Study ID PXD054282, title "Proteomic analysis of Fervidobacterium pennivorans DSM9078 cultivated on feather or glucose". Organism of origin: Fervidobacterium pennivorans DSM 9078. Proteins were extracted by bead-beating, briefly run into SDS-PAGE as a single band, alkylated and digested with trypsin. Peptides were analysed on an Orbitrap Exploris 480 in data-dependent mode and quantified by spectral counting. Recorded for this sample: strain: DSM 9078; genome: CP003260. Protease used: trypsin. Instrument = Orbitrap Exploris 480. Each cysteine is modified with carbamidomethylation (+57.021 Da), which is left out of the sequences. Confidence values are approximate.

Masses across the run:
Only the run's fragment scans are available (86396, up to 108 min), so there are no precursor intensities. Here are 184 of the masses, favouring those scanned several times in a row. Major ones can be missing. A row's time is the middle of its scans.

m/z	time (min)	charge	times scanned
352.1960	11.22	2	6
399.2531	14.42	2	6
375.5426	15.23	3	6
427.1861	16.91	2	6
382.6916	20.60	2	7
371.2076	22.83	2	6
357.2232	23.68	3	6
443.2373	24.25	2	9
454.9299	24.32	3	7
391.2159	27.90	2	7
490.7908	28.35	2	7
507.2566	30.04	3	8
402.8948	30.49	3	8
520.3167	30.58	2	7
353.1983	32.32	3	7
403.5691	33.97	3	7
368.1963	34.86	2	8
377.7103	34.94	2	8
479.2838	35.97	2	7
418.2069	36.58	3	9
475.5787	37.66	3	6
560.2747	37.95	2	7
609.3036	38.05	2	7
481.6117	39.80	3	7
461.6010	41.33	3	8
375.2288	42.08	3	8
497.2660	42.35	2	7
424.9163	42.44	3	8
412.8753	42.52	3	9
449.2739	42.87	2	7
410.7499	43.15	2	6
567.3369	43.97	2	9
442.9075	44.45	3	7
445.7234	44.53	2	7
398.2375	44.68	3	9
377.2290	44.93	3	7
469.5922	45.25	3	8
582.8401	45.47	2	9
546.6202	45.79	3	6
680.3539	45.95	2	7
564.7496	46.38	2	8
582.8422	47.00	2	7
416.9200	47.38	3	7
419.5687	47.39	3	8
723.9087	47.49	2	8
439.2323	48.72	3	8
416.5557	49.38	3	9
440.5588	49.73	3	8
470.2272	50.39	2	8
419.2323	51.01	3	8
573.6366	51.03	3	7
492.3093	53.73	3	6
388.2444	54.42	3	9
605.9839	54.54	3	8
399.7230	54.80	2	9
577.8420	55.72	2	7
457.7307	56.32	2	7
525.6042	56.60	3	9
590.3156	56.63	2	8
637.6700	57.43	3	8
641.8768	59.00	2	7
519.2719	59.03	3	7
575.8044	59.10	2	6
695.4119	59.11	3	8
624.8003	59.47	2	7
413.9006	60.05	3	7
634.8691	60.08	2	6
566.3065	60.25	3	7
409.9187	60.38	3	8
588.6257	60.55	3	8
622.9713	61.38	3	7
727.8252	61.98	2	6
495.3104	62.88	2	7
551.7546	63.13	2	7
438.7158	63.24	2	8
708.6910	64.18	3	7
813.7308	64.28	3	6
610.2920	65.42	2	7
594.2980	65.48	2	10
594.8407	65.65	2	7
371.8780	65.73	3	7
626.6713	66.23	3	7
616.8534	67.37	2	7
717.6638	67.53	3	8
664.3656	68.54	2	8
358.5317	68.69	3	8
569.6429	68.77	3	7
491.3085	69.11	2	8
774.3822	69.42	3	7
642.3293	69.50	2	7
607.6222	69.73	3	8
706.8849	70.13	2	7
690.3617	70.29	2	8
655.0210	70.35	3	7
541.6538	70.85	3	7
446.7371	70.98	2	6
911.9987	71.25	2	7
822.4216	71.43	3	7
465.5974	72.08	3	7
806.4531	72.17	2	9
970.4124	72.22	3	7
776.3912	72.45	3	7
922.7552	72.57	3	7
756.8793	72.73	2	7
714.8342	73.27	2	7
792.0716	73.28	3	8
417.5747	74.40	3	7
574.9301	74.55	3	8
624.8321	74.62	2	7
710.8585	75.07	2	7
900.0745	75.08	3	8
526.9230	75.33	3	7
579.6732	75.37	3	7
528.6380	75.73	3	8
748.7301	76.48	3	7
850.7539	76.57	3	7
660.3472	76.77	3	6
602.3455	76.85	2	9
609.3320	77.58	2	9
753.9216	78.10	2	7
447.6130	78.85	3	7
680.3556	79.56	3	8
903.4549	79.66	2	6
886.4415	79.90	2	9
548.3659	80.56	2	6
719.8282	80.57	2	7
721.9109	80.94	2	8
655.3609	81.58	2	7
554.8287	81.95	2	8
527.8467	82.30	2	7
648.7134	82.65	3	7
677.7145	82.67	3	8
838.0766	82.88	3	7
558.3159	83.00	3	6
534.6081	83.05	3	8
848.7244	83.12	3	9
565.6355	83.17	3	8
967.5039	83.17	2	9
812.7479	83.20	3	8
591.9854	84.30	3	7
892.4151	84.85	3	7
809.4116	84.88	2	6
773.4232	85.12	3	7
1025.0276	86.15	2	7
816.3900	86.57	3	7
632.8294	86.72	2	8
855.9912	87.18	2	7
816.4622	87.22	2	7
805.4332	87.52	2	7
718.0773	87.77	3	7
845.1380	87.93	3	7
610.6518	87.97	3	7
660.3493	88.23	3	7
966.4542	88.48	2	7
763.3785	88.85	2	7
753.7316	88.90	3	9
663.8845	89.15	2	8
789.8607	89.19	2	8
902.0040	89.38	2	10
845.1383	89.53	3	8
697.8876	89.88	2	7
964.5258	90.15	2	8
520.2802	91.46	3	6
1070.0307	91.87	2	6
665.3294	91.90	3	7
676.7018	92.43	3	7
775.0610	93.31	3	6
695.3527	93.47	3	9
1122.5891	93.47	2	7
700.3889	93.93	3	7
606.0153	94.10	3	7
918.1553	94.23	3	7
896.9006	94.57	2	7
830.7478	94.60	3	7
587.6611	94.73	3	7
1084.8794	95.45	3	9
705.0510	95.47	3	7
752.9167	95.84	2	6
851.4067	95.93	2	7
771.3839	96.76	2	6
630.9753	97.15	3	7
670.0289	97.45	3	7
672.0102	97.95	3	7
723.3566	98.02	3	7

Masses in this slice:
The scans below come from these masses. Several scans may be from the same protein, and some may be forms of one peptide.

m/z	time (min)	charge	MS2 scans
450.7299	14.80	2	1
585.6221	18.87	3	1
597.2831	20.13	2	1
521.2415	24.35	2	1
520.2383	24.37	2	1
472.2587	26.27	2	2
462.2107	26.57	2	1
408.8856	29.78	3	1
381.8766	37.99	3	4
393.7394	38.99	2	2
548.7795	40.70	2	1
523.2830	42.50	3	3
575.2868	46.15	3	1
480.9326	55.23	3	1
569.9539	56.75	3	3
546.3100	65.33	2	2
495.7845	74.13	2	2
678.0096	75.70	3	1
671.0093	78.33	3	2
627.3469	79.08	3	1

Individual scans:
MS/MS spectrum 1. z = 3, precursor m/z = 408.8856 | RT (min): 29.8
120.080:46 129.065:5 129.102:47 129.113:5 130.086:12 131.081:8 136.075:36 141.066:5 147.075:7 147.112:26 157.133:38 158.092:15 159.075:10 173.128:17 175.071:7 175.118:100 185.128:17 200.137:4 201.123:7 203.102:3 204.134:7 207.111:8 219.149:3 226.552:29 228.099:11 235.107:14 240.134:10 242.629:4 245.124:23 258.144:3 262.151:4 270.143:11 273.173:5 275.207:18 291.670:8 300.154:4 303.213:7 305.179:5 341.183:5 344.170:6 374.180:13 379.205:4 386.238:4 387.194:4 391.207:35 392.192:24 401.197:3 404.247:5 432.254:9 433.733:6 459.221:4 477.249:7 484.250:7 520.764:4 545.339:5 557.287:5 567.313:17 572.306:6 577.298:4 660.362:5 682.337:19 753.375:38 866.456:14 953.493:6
Candidate: LASSLADYEKK (prob. 0.99)
Source protein: Diguanylate cyclase (GGDEF) domain-containing protein (Ferpe_0784, H9UBK8)
Interpreted peaks: y1-H2O = 129.102, a2 = 157.133, y6 = 753.375, immonium Y = 136.075, y1 = 147.112, y5 = 682.337, y2 = 275.207, y4 = 567.313, b2 = 185.128, y7 = 866.456, y1-NH3 = 130.086, y8^2 = 477.249, y7^2 = 433.733, y8 = 953.493, y3 = 404.247, b4-H2O = 341.183, internal LAD = 300.154, y9^2 = 520.764, y3-H2O = 386.238

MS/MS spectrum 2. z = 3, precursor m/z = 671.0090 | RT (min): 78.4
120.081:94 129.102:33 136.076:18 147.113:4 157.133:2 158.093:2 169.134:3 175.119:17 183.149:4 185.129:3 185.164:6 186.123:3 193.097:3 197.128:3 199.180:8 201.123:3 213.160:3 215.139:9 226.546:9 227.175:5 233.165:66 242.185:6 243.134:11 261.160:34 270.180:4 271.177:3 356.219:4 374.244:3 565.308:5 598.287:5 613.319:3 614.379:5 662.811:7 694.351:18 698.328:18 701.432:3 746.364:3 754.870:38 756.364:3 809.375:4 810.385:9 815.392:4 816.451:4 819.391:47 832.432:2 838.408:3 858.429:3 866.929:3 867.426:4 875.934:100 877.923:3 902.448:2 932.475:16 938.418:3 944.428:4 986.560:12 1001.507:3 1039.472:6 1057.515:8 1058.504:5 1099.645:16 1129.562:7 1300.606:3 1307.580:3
Candidate: FLLELAERTEDENYIR (prob. 0.99)
Source protein: Diguanylate cyclase (GGDEF) domain-containing protein (Ferpe_0784, H9UBK8)
Interpreted peaks: y14^2 = 875.934, immonium F = 120.081, a2 = 233.165, y13^2 = 819.391, y12^2 = 754.870, b2 = 261.160, y11^2 = 698.328, immonium Y = 136.076, y5 = 694.351, y1 = 175.119, y15^2 = 932.475, internal LE = 243.134, y13-H2O^2 = 810.385, internal LE-CO = 215.139, internal LL-CO = 199.180, y10^2 = 662.811, y8 = 1039.472, y9^2 = 598.287, internal LL = 227.175, y4 = 565.308, y6 = 809.375, b7 = 816.451, y14-NH3^2 = 867.426, internal LLE = 356.219, b3 = 374.244, internal LA = 185.129, y10-NH3 = 1307.580, y7 = 938.418, y2-NH3 = 271.177, y14-H2O^2 = 866.929, internal LA-CO = 157.133, y1-NH3 = 158.093

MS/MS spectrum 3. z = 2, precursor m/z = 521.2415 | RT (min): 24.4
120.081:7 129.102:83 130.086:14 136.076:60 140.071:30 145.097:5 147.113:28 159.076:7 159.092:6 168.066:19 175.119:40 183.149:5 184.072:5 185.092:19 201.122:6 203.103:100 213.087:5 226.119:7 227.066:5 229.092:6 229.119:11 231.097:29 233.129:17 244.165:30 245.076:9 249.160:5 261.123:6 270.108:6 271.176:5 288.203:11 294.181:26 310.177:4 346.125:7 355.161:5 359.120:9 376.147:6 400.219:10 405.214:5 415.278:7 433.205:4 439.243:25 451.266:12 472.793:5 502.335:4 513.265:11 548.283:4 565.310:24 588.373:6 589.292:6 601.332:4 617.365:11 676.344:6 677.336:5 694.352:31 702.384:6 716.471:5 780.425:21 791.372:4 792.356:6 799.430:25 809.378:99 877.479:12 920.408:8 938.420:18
Candidate: TEDENYIR at M+2 (prob. 0.99)
Source protein: Diguanylate cyclase (GGDEF) domain-containing protein (Ferpe_0784, H9UBK8)
Interpreted peaks: a2 = 203.103, y6 = 809.378, immonium Y = 136.076, y1 = 175.119, y5 = 694.352, b2 = 231.097, y4 = 565.310, y7 = 938.420, y3 = 451.266, y2 = 288.203, internal ED = 245.076, internal DEN = 359.120, y7-H2O = 920.408, b3 = 346.125, y6-NH3 = 792.356, y5-H2O = 676.344, b2-H2O = 213.087, internal ED-H2O = 227.066, y2-NH3 = 271.176, y6-H2O = 791.372, y4-NH3 = 548.283

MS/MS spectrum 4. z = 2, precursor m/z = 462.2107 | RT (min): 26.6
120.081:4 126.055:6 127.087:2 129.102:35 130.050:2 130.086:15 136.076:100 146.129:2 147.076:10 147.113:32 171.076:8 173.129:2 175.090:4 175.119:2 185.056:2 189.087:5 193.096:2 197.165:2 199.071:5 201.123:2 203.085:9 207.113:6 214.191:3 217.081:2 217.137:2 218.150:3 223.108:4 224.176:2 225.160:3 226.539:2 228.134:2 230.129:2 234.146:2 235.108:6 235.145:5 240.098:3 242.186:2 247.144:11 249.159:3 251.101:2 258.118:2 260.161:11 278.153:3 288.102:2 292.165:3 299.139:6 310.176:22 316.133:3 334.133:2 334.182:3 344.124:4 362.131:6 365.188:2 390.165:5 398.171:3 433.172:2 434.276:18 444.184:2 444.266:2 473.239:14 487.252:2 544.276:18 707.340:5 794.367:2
Candidate: ESYAYYK (prob. 0.99)
Source protein: Diguanylate cyclase (GGDEF) domain-containing protein (Ferpe_0784, H9UBK8)
Interpreted peaks: immonium Y = 136.076, y1-H2O = 129.102, y1 = 147.113, y2 = 310.176, y4 = 544.276, y1-NH3 = 130.086, y3 = 473.239, b3-H2O = 362.131, internal YA = 235.108, internal YA-CO = 207.113, y5 = 707.340, a2 = 189.087, b2-H2O = 199.071, internal SY-CO = 223.108, internal YAY = 398.171, y2-H2O = 292.165, b4-H2O = 433.172, y6 = 794.367, internal SY = 251.101, b2 = 217.081

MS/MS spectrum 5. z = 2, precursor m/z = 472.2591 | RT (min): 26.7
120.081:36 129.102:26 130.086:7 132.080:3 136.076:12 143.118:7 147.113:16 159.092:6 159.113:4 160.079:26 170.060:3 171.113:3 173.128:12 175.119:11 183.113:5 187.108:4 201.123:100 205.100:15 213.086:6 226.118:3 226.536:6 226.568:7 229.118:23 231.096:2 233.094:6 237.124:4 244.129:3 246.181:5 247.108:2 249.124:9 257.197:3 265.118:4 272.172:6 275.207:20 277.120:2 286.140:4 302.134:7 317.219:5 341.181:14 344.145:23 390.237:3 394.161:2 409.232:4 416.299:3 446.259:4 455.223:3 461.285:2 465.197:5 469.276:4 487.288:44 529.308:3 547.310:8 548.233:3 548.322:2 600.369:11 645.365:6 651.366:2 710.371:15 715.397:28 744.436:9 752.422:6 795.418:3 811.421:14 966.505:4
Candidate: DLDIPDKK (prob. 0.99)
Source protein: Diguanylate cyclase (GGDEF) domain-containing protein (Ferpe_0784, H9UBK8)
Interpreted peaks: a2 = 201.123, y4 = 487.288, y6 = 715.397, y1-H2O = 129.102, b2 = 229.118, b3 = 344.145, y2 = 275.207, y1 = 147.113, internal PDK = 341.181, y5 = 600.369, y1-NH3 = 130.086, internal PD = 213.086, y4-H2O = 469.276, y3 = 390.237, y2-H2O = 257.197, internal DK = 244.129
Looks chimeric with: MTYTEAVK (2+), giving b2 = 233.094, y2 = 246.181, y3 = 317.219, y4 = 446.259, y5 = 547.310, y6 = 710.371, y7 = 811.421

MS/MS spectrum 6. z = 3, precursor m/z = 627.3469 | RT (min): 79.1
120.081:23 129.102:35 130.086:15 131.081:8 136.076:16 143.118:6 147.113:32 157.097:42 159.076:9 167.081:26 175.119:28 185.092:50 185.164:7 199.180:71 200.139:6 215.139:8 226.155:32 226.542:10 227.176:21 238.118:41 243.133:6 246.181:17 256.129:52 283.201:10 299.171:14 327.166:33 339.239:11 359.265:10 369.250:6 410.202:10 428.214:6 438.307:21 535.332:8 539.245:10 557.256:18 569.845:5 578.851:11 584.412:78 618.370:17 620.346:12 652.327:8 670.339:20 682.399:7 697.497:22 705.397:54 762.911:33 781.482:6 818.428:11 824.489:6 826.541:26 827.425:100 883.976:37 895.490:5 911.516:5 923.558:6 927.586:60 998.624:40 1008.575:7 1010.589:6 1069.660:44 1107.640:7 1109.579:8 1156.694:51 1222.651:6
Candidate: LLEDGILYREYNIIR (prob. 0.90)
Source protein: Diguanylate cyclase (GGDEF) domain-containing protein (Ferpe_0784, H9UBK8)
Interpreted peaks: y13^2 = 827.425, a2 = 199.180, y11^2 = 705.397, y14^2 = 883.976, y12^2 = 762.911, y1 = 175.119, b2 = 227.176, immonium Y = 136.076, y9^2 = 620.346, y13-H2O^2 = 818.428, y8-NH3 = 1109.579, y9-NH3 = 1222.651

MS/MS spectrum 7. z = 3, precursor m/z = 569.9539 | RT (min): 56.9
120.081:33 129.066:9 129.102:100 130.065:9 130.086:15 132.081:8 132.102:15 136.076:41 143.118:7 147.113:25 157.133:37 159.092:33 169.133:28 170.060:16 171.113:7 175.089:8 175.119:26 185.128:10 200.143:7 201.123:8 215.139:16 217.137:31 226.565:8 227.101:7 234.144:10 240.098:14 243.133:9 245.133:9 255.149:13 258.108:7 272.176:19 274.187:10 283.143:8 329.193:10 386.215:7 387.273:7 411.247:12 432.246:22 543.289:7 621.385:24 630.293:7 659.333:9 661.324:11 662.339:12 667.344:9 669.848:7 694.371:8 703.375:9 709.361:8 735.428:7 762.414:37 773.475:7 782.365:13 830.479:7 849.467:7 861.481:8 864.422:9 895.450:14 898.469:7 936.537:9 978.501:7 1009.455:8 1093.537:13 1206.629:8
Candidate: IMEQLDENNPLHVR (prob. 0.99)
Source protein: Diguanylate cyclase (GGDEF) domain-containing protein (Ferpe_0784, H9UBK8)
Interpreted peaks: a2 = 217.137, y1 = 175.119, y5 = 621.385, y9 = 1093.537, y3 = 411.247, y2 = 274.187, b2 = 245.133, y11-NH3^2 = 659.333, y10 = 1206.629, y6 = 735.428, y7 = 849.467, y8 = 978.501

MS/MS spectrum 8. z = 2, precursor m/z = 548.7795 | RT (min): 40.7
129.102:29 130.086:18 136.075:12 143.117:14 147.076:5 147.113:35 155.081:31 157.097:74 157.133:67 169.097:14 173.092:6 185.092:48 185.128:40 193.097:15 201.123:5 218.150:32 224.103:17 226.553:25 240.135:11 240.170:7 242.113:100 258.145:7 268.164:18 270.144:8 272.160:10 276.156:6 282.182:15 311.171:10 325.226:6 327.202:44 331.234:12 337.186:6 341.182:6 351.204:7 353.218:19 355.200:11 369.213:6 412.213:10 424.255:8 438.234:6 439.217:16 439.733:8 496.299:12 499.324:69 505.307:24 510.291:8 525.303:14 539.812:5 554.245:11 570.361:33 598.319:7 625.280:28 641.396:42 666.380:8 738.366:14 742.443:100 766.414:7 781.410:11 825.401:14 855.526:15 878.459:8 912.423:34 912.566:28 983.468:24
Relative to scan 1, the neutral mass is about 128.09 Da lighter. Shared peaks include that scan's b2 and y1. Shifted by that mass: scan 1's y3 to 276.156 (y2 here), y4 to 439.217 (y3 here), y5 to 554.245 (y4 here), y6 to 625.280 (y5 here), y7 to 738.366 (y6 here).
Candidate: LASSLADYEK (prob. 0.99)
Source protein: Diguanylate cyclase (GGDEF) domain-containing protein (Ferpe_0784, H9UBK8)
Interpreted peaks: a2 = 157.133, b2 = 185.128, y1 = 147.113, y8 = 912.423, y1-H2O = 129.102, y5 = 625.280, y9 = 983.468, y1-NH3 = 130.086, y3 = 439.217, y7 = 825.401, b6-H2O = 525.303, y6 = 738.366, immonium Y = 136.075, y4 = 554.245, b3 = 272.160, y2-H2O = 258.145, y2 = 276.156, b4-H2O = 341.182
Looks chimeric with: SPGLTAAPAIAK (2+), giving b2 = 185.092, y2 = 218.150, b3 = 242.113, y3 = 331.234, b4 = 355.200, y5 = 499.324, y6 = 570.361, b7 = 598.319, y7 = 641.396, y8 = 742.443, b9 = 766.414, y9 = 855.526

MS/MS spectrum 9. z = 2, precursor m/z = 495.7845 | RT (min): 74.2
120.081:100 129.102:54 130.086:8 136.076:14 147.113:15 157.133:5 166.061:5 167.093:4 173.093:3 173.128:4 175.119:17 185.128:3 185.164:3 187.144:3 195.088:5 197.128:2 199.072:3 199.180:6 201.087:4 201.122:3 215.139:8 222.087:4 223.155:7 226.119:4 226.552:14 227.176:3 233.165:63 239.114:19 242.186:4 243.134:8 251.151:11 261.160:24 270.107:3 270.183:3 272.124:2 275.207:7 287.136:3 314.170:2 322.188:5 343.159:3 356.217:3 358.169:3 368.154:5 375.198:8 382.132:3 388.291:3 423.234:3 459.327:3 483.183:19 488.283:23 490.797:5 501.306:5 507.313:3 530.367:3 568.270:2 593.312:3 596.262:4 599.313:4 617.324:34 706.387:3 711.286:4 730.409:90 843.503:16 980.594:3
Candidate: FLLELAER (prob. 0.99)
Source protein: Diguanylate cyclase (GGDEF) domain-containing protein (Ferpe_0784, H9UBK8)
Interpreted peaks: immonium F = 120.081, y6 = 730.409, a2 = 233.165, y5 = 617.324, b2 = 261.160, y4 = 488.283, y1 = 175.119, internal LE = 243.134, internal LE-CO = 215.139, y3 = 375.198, internal LL-CO = 199.180, internal LA-CO = 157.133, internal AE = 201.087, y5-H2O = 599.313, internal LLE = 356.217, y3-NH3 = 358.169, internal LA = 185.128, internal LL = 227.176, y2-NH3 = 287.136, internal AE-CO = 173.093, internal ELA = 314.170

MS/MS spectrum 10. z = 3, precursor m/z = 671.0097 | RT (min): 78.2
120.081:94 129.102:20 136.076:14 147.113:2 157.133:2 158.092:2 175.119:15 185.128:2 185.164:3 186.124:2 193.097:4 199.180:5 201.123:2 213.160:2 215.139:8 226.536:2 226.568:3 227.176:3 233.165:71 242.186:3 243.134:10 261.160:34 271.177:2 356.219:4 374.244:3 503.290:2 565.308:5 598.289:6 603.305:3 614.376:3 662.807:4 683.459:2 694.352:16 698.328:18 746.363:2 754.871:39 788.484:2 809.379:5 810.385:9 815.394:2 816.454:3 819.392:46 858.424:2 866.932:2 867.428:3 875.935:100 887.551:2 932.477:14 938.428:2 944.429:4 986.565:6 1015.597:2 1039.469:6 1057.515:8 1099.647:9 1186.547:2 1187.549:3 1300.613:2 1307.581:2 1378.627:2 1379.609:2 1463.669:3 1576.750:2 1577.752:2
Same precursor as scan 2 and at about the same time. Shared peaks include scan 2's y8, y9^2, y10^2, y11^2, y12^2, y13^2, y14^2 and y15^2.
Candidate: FLLELAERTEDENYIR (prob. 0.99)
Source protein: Diguanylate cyclase (GGDEF) domain-containing protein (Ferpe_0784, H9UBK8)
Interpreted peaks: y14^2 = 875.935, immonium F = 120.081, a2 = 233.165, y13^2 = 819.392, y12^2 = 754.871, b2 = 261.160, y11^2 = 698.328, y5 = 694.352, y1 = 175.119, y15^2 = 932.477, immonium Y = 136.076, internal LE = 243.134, y13-H2O^2 = 810.385, internal LE-CO = 215.139, y8 = 1039.469, y9^2 = 598.289, y6 = 809.379, y4 = 565.308, internal LL-CO = 199.180, y10^2 = 662.807, internal LLE = 356.219, y14-NH3^2 = 867.428, b3 = 374.244, internal LL = 227.176, b7 = 816.454, y10-NH3 = 1307.581, y14-H2O^2 = 866.932, y2-NH3 = 271.177, y7 = 938.428, y12-NH3^2 = 746.363, y1-NH3 = 158.092, internal LA = 185.128, y11-NH3 = 1378.627, internal LA-CO = 157.133, b4 = 503.290

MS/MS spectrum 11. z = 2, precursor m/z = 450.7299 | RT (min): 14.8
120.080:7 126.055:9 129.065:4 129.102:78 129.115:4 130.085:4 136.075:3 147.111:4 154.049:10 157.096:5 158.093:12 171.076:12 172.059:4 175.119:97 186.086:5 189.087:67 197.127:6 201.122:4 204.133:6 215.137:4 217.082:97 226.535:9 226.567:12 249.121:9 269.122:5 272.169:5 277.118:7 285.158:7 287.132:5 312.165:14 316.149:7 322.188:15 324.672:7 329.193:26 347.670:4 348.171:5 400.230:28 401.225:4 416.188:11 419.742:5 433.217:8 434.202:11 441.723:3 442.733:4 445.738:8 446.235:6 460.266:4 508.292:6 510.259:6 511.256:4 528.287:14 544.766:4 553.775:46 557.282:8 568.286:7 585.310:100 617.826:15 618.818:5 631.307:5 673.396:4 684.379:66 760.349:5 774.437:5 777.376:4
Candidate: SEVGQAPGR (prob. 0.99)
Source protein: Diguanylate cyclase (GGDEF) domain-containing protein (Ferpe_0784, H9UBK8)
Interpreted peaks: y6 = 585.310, y1 = 175.119, b2 = 217.082, internal VG-CO = 129.102, a2 = 189.087, y7 = 684.379, y4 = 400.230, y3 = 329.193, y3-NH3 = 312.165, y5 = 528.287, y1-NH3 = 158.093, internal VGQ = 285.158, y6-NH3 = 568.286, b3 = 316.149, internal GQ = 186.086, internal VG = 157.096, immonium R = 129.115, precursor-H2O^2 = 441.723

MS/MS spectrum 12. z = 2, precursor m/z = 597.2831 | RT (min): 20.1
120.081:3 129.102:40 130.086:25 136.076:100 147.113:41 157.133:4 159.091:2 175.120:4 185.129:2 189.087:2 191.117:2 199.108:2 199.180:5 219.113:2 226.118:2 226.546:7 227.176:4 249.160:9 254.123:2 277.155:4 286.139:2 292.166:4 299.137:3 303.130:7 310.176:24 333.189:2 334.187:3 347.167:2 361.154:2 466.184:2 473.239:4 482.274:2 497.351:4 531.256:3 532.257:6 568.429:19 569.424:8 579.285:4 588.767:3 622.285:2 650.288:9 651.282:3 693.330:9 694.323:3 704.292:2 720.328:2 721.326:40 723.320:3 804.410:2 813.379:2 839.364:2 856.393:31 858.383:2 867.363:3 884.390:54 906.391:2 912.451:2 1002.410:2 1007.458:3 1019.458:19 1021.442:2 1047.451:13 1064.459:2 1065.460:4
Compared with scan 4, this peptide measures about 270.14 Da heavier. Recurring here: scan 4's y1, y2 and y3.
Candidate: NRESYAYYK (prob. 0.99)
Source protein: Diguanylate cyclase (GGDEF) domain-containing protein (Ferpe_0784, H9UBK8)
Interpreted peaks: immonium Y = 136.076, b7 = 884.390, y1 = 147.113, y1-H2O = 129.102, b6 = 721.326, a7 = 856.393, y1-NH3 = 130.086, y2 = 310.176, a8 = 1019.458, b8 = 1047.451, a6 = 693.330, b5 = 650.288, y3 = 473.239, y2-H2O = 292.166, b7-NH3 = 867.363, precursor-NH3^2 = 588.767, y8-H2O^2 = 531.256, b2-NH3 = 254.123, y7-NH3 = 906.391

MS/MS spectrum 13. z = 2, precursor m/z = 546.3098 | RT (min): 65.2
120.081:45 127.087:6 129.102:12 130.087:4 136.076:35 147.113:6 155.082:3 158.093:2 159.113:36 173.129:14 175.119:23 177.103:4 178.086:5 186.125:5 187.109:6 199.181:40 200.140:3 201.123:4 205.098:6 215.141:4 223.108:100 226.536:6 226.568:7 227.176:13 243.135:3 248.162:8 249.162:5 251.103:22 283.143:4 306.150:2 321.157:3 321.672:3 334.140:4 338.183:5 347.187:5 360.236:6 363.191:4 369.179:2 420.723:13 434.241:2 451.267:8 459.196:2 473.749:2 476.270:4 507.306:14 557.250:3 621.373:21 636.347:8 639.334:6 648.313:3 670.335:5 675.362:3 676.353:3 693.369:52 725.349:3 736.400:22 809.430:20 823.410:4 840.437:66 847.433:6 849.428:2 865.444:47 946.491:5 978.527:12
Candidate: LLEDGILYR (prob. 0.99)
Source protein: Diguanylate cyclase (GGDEF) domain-containing protein (Ferpe_0784, H9UBK8)
Interpreted peaks: y7 = 865.444, a2 = 199.181, immonium Y = 136.076, y1 = 175.119, y6 = 736.400, y5 = 621.373, b2 = 227.176, y8 = 978.527, y3 = 451.267, y7-H2O = 847.433, y2 = 338.183, y2-NH3 = 321.157, y3-NH3 = 434.241, y1-NH3 = 158.093

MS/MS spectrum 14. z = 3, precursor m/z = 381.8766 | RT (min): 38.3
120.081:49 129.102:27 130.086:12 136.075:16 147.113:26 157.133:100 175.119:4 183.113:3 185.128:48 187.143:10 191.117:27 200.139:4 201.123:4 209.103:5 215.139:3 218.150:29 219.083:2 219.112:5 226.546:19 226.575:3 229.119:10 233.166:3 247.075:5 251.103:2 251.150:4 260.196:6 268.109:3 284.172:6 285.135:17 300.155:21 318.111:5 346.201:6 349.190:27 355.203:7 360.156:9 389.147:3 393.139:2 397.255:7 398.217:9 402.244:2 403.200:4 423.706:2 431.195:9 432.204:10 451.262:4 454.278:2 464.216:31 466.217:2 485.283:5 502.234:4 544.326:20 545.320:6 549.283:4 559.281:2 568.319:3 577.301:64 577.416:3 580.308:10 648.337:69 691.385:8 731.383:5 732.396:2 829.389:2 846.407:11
Candidate: LALDYNVAHK (prob. 0.99)
Source protein: Diguanylate cyclase (GGDEF) domain-containing protein (Ferpe_0784, H9UBK8)
Interpreted peaks: a2 = 157.133, b2 = 185.128, y1-H2O = 129.102, y1 = 147.113, internal ALD = 300.155, immonium Y = 136.075, y1-NH3 = 130.086, y7 = 846.407, y2 = 284.172, y6 = 731.383, y5 = 568.319, y4 = 454.278, y7^2 = 423.706, y7-NH3 = 829.389, internal DYN = 393.139

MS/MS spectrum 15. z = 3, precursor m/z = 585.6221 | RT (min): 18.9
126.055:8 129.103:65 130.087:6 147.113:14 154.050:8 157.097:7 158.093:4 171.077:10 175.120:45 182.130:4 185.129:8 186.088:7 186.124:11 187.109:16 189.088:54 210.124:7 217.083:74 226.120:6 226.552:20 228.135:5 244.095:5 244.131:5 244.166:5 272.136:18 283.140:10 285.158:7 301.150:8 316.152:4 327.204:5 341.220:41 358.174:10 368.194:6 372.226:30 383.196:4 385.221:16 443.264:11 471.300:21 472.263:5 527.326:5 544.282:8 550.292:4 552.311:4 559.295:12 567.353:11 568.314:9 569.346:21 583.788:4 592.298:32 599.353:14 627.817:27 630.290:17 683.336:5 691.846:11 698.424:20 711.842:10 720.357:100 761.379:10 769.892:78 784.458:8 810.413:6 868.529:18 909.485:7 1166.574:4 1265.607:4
Relative to scan 11, this peptide measures about 854.40 Da heavier. Shared peaks include scan 11's b2, b3 and y1.
Candidate: SEVGQAPGRKDYYER (prob. 0.99)
Source protein: Diguanylate cyclase (GGDEF) domain-containing protein (Ferpe_0784, H9UBK8)
Interpreted peaks: y12^2 = 720.357, y13^2 = 769.892, b2 = 217.083, internal VG-CO = 129.103, a2 = 189.088, y1 = 175.120, y9^2 = 592.298, y10^2 = 627.817, y4 = 630.290, y11^2 = 691.846, y13-NH3^2 = 761.379, y12-NH3^2 = 711.842, internal GQ = 186.088, internal VG = 157.097, internal VGQ = 285.158, internal APG = 226.120, y11-NH3^2 = 683.336, internal KD = 244.131, y9-NH3^2 = 583.788, y1-NH3 = 158.093, b3 = 316.152

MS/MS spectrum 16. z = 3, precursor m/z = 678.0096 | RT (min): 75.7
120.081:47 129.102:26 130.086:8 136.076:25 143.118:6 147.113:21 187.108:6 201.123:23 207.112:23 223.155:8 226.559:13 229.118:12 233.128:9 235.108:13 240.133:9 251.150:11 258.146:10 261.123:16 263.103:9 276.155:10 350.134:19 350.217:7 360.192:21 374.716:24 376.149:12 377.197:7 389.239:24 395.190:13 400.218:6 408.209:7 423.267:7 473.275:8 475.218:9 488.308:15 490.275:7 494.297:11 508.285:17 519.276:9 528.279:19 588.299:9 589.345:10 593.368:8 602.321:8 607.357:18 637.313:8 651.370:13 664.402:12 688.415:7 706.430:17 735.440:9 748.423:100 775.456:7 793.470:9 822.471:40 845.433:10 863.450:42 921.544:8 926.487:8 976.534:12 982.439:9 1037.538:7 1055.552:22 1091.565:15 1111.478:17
Candidate: AWHLESSGNEVSAAVAYLK (prob. 0.99)
Source protein: Diguanylate cyclase (GGDEF) domain-containing protein (Ferpe_0784, H9UBK8)
Interpreted peaks: y8 = 822.471, y1-H2O = 129.102, immonium Y = 136.076, y1 = 147.113, b10 = 1111.478, y6 = 664.402, y4 = 494.297, b9 = 982.439, y7 = 735.440, y12-H2O^2 = 602.321, y9 = 921.544, b5 = 637.313, y1-NH3 = 130.086, y5 = 593.368, y3 = 423.267
Looks chimeric with: EKHIVVSFDIDPYVLEK (3+), giving b2 = 258.146, y2 = 276.155, y3 = 389.239, y4 = 488.308, b4 = 508.285, b5 = 607.357, y5 = 651.370, b6 = 706.430, y6 = 748.423, y7 = 863.450, y8 = 976.534, b9 = 1055.552, y9 = 1091.565

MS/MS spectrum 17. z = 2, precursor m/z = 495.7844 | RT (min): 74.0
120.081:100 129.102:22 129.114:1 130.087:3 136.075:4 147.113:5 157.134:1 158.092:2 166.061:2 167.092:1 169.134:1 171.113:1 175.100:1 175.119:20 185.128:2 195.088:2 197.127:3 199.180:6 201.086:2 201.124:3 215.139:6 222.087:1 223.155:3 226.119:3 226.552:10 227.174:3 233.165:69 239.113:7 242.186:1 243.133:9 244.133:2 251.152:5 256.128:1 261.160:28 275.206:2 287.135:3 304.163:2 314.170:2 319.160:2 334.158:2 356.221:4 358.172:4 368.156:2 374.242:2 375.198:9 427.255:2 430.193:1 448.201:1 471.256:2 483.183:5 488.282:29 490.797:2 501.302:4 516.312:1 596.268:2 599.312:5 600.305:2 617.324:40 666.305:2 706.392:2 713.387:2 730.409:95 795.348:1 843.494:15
Same precursor as scan 9 and at about the same time. The peaks in common include that scan's b2, y1, y3, y4, y5 and y6.
Candidate: FLLELAER (prob. 0.99)
Source protein: Diguanylate cyclase (GGDEF) domain-containing protein (Ferpe_0784, H9UBK8)
Interpreted peaks: immonium F = 120.081, y6 = 730.409, a2 = 233.165, y5 = 617.324, y4 = 488.282, b2 = 261.160, y1 = 175.119, y7 = 843.494, y3 = 375.198, internal LE = 243.133, internal LE-CO = 215.139, internal LL-CO = 199.180, y5-H2O = 599.312, y3-NH3 = 358.172, internal LLE = 356.221, y2-NH3 = 287.135, internal LL = 227.174, internal AE = 201.086, y2 = 304.163, y1-NH3 = 158.092, y6-NH3 = 713.387, y4-NH3 = 471.256, internal ELA = 314.170, b3 = 374.242, internal LA = 185.128, internal LELA = 427.255, internal LA-CO = 157.134, immonium R = 129.114

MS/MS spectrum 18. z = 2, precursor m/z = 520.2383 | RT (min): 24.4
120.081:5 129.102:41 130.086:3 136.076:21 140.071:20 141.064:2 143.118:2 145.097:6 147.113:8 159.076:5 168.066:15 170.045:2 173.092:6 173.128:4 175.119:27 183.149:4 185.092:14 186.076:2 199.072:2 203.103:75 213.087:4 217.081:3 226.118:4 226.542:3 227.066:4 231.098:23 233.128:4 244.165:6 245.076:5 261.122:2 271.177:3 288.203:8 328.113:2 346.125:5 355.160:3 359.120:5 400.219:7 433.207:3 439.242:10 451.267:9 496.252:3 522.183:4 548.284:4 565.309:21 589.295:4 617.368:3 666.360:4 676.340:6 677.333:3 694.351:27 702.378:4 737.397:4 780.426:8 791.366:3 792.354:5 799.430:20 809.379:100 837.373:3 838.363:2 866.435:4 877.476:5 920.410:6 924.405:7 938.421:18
Against scan 2, the neutral mass is about 971.54 Da lighter. The peaks in common include that scan's y1, y4, y5, y6 and y7.
Candidate: TEDENYIR (prob. 0.99)
Source protein: Diguanylate cyclase (GGDEF) domain-containing protein (Ferpe_0784, H9UBK8)
Interpreted peaks: y6 = 809.379, a2 = 203.103, y1 = 175.119, y5 = 694.351, b2 = 231.098, immonium Y = 136.076, y4 = 565.309, y7 = 938.421, y3 = 451.267, y2 = 288.203, y7-H2O = 920.410, y5-H2O = 676.340, internal DEN = 359.120, internal ED = 245.076, y6-NH3 = 792.354, b3 = 346.125, b2-H2O = 213.087, internal ED-H2O = 227.066, internal DENY = 522.183, y4-NH3 = 548.284, y2-NH3 = 271.177, y6-H2O = 791.366, internal ED-CO = 217.081, b3-H2O = 328.113

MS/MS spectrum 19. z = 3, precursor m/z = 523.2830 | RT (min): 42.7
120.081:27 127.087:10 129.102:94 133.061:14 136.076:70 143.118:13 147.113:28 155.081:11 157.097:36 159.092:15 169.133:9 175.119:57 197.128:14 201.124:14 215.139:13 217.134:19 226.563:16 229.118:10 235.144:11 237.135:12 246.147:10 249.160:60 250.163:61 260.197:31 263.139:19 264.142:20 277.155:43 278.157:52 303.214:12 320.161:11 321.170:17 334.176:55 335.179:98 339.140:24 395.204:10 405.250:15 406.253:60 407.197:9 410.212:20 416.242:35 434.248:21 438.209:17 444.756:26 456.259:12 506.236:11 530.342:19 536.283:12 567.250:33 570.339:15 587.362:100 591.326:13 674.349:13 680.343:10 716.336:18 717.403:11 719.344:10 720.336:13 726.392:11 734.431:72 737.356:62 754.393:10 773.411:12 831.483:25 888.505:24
Candidate: NSHVELGPFGNLKR (prob. 0.99)
Source protein: Diguanylate cyclase (GGDEF) domain-containing protein (Ferpe_0784, H9UBK8)
Interpreted peaks: y5 = 587.362, y6 = 734.431, b7 = 737.356, y1 = 175.119, y7^2 = 416.242, b5 = 567.250, immonium F = 120.081, y8^2 = 444.756, y7 = 831.483, b3 = 339.140, y8 = 888.505, a4 = 410.212, y4 = 530.342, b4 = 438.209, y5-NH3 = 570.339, b7-NH3 = 720.336, y2 = 303.214, y12^3 = 456.259, y6-NH3 = 717.403, b7-H2O = 719.344

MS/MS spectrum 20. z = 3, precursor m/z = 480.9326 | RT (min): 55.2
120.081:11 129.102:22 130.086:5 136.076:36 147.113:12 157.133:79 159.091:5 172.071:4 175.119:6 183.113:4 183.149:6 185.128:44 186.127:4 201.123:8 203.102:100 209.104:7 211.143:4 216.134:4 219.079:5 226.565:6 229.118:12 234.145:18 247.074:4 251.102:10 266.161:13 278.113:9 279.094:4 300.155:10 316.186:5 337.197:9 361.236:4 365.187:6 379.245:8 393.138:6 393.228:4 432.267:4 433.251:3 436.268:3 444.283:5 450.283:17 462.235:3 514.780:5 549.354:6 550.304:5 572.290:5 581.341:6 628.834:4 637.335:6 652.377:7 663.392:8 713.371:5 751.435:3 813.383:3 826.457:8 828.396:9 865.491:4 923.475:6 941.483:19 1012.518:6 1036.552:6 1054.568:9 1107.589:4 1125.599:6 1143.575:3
Relative to scan 14, this peptide measures about 297.17 Da heavier. The peaks in common include that scan's b2. Moved by the same mass: that scan's y1 to 444.283 (y4 here), y2 to 581.341 (y5 here), y4 to 751.435 (y7 here), y5 to 865.491 (y8 here), y7 to 1143.575 (y10 here).
Candidate: LALDYNVAHKLPS (prob. 0.99)
Source protein: Diguanylate cyclase (GGDEF) domain-containing protein (Ferpe_0784, H9UBK8)
Interpreted peaks: y2 = 203.102, a2 = 157.133, b2 = 185.128, immonium Y = 136.076, internal AHKL = 450.283, internal HK = 266.161, internal LD = 229.118, internal ALD = 300.155, internal AHK = 337.197, internal YN = 278.113, internal LD-CO = 201.123, internal HKL = 379.245, internal AH = 209.104, y6 = 652.377, y5 = 581.341, internal LP-CO = 183.149, b10 = 1125.599, internal DYN = 393.138, y10^2 = 572.290, y4 = 444.283, y3 = 316.186, y9^2 = 514.780, y8 = 865.491, b10-H2O = 1107.589, internal LP = 211.143, y11^2 = 628.834, y10 = 1143.575, y7 = 751.435, y8^2 = 433.251, internal VAHK = 436.268

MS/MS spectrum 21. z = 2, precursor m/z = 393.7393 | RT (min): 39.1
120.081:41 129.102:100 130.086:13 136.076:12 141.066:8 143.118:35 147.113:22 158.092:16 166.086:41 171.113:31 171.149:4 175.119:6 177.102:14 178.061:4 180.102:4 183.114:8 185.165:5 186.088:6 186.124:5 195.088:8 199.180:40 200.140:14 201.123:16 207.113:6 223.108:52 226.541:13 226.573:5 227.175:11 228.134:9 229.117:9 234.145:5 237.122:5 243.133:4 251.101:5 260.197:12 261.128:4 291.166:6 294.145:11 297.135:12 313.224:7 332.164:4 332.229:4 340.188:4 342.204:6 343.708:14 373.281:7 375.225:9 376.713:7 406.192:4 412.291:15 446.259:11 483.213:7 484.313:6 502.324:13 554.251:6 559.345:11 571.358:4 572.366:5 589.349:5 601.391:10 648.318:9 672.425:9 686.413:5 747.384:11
Candidate: NAVELLK (prob. 0.90)
Source protein: Diguanylate cyclase (GGDEF) domain-containing protein (Ferpe_0784, H9UBK8)
Interpreted peaks: y1-H2O = 129.102, y1 = 147.113, a2 = 158.092, y1-NH3 = 130.086, y4 = 502.324, y2 = 260.197, y5 = 601.391, y6 = 672.425, y3 = 373.281, b2 = 186.088, y4-H2O = 484.313

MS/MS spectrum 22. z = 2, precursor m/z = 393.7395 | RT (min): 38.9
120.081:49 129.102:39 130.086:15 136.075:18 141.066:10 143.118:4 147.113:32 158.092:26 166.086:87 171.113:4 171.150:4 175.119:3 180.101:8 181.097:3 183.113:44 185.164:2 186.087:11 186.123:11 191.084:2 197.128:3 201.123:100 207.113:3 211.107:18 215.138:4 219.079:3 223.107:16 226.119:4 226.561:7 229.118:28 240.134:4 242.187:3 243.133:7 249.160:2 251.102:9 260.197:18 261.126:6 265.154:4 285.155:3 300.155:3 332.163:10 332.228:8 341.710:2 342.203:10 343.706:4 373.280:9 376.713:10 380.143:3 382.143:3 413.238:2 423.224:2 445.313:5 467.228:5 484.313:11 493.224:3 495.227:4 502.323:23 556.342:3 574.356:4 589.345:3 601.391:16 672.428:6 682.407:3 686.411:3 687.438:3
Same precursor as scan 21 and at about the same time. Recurring here: that scan's b2, y1, y2, y3, y4, y5 and y6.
Candidate: NAVELLK (prob. 0.99)
Source protein: Diguanylate cyclase (GGDEF) domain-containing protein (Ferpe_0784, H9UBK8)
Interpreted peaks: y1-H2O = 129.102, y1 = 147.113, a2 = 158.092, y4 = 502.323, y2 = 260.197, y5 = 601.391, y1-NH3 = 130.086, y4-H2O = 484.313, b2 = 186.087, internal VEL = 342.203, y3 = 373.280, y6 = 672.428, internal AVE = 300.155, b3 = 285.155, y2-H2O = 242.187, internal AVEL = 413.238
Looks chimeric with: IM[+15.9949]AYIEIGKK (3+), giving b2 = 261.126, b3 = 332.163, y3 = 332.228, y4 = 445.313, b4 = 495.227, y5 = 574.356, y6 = 687.438

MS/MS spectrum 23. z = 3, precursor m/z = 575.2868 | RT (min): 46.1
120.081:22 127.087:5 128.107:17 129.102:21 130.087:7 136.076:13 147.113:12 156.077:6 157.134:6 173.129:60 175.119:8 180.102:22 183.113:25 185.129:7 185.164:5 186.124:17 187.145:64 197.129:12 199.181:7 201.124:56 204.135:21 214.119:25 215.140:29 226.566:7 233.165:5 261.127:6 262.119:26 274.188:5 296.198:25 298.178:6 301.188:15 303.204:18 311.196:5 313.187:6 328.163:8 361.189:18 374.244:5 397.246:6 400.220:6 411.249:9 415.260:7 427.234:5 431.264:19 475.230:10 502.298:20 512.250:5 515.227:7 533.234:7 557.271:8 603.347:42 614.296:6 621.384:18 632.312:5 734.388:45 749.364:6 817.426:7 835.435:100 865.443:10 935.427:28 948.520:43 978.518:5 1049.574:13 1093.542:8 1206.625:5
Relative to scan 7, this peptide measures about 16.00 Da heavier. The peaks in common include scan 7's y1, y2, y3, y5, y8, y9 and y10. Shifted by that mass: that scan's b2 to 261.127.
Candidate: IM[+15.9949]EQLDENNPLHVR (prob. 0.90)
Source protein: Diguanylate cyclase (GGDEF) domain-containing protein (Ferpe_0784, H9UBK8)
Interpreted peaks: y5 = 621.384, b2-CH4SO = 197.129, y3 = 411.249, y1 = 175.119, y9 = 1093.542, b2 = 261.127, y5^2 = 311.196, y2 = 274.188, y8 = 978.518, y10 = 1206.625
Looks chimeric with: VTITMTAGAVGK (2+), giving y1 = 147.113, b2 = 201.124, y2 = 204.135, y3 = 303.204, y5 = 431.264, y6 = 502.298, y7 = 603.347, y8 = 734.388, y9 = 835.435, y10 = 948.520, y11 = 1049.574

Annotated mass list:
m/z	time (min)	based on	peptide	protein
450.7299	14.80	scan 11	SEVGQAPGR	Diguanylate cyclase (GGDEF) domain-containing protein (H9UBK8)
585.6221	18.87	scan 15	SEVGQAPGRKDYYER	Diguanylate cyclase (GGDEF) domain-containing protein (H9UBK8)
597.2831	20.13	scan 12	NRESYAYYK	Diguanylate cyclase (GGDEF) domain-containing protein (H9UBK8)
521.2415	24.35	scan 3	TEDENYIR at M+2	Diguanylate cyclase (GGDEF) domain-containing protein (H9UBK8)
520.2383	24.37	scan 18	TEDENYIR	Diguanylate cyclase (GGDEF) domain-containing protein (H9UBK8)
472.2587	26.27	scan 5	DLDIPDKK	Diguanylate cyclase (GGDEF) domain-containing protein (H9UBK8)
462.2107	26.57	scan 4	ESYAYYK	Diguanylate cyclase (GGDEF) domain-containing protein (H9UBK8)
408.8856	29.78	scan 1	LASSLADYEKK	Diguanylate cyclase (GGDEF) domain-containing protein (H9UBK8)
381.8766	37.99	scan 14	LALDYNVAHK	Diguanylate cyclase (GGDEF) domain-containing protein (H9UBK8)
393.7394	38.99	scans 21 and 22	NAVELLK	Diguanylate cyclase (GGDEF) domain-containing protein (H9UBK8)
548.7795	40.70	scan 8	LASSLADYEK	Diguanylate cyclase (GGDEF) domain-containing protein (H9UBK8)
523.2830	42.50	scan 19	NSHVELGPFGNLKR	Diguanylate cyclase (GGDEF) domain-containing protein (H9UBK8)
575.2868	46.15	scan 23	IM[+15.9949]EQLDENNPLHVR	Diguanylate cyclase (GGDEF) domain-containing protein (H9UBK8)
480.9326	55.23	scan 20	LALDYNVAHKLPS	Diguanylate cyclase (GGDEF) domain-containing protein (H9UBK8)
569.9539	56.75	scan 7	IMEQLDENNPLHVR	Diguanylate cyclase (GGDEF) domain-containing protein (H9UBK8)
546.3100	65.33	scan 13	LLEDGILYR	Diguanylate cyclase (GGDEF) domain-containing protein (H9UBK8)
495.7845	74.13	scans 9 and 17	FLLELAER	Diguanylate cyclase (GGDEF) domain-containing protein (H9UBK8)
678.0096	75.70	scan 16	AWHLESSGNEVSAAVAYLK	Diguanylate cyclase (GGDEF) domain-containing protein (H9UBK8)
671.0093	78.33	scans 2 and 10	FLLELAERTEDENYIR	Diguanylate cyclase (GGDEF) domain-containing protein (H9UBK8)
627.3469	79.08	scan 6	LLEDGILYREYNIIR	Diguanylate cyclase (GGDEF) domain-containing protein (H9UBK8)

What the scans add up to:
- Scans 1, 2, 3, 4, 5, 6, 7, 8, 9, 10, 11, 12, 13, 14, 15, 16, 17, 18, 19, 20, 21, 22 and 23: 18 peptides of Diguanylate cyclase (GGDEF) domain-containing protein (Ferpe_0784, H9UBK8). These scans cover residues 492-506, 532-561, 589-621, 639-659, 666-680, 684-697 and 727-739 of its 1316 residues.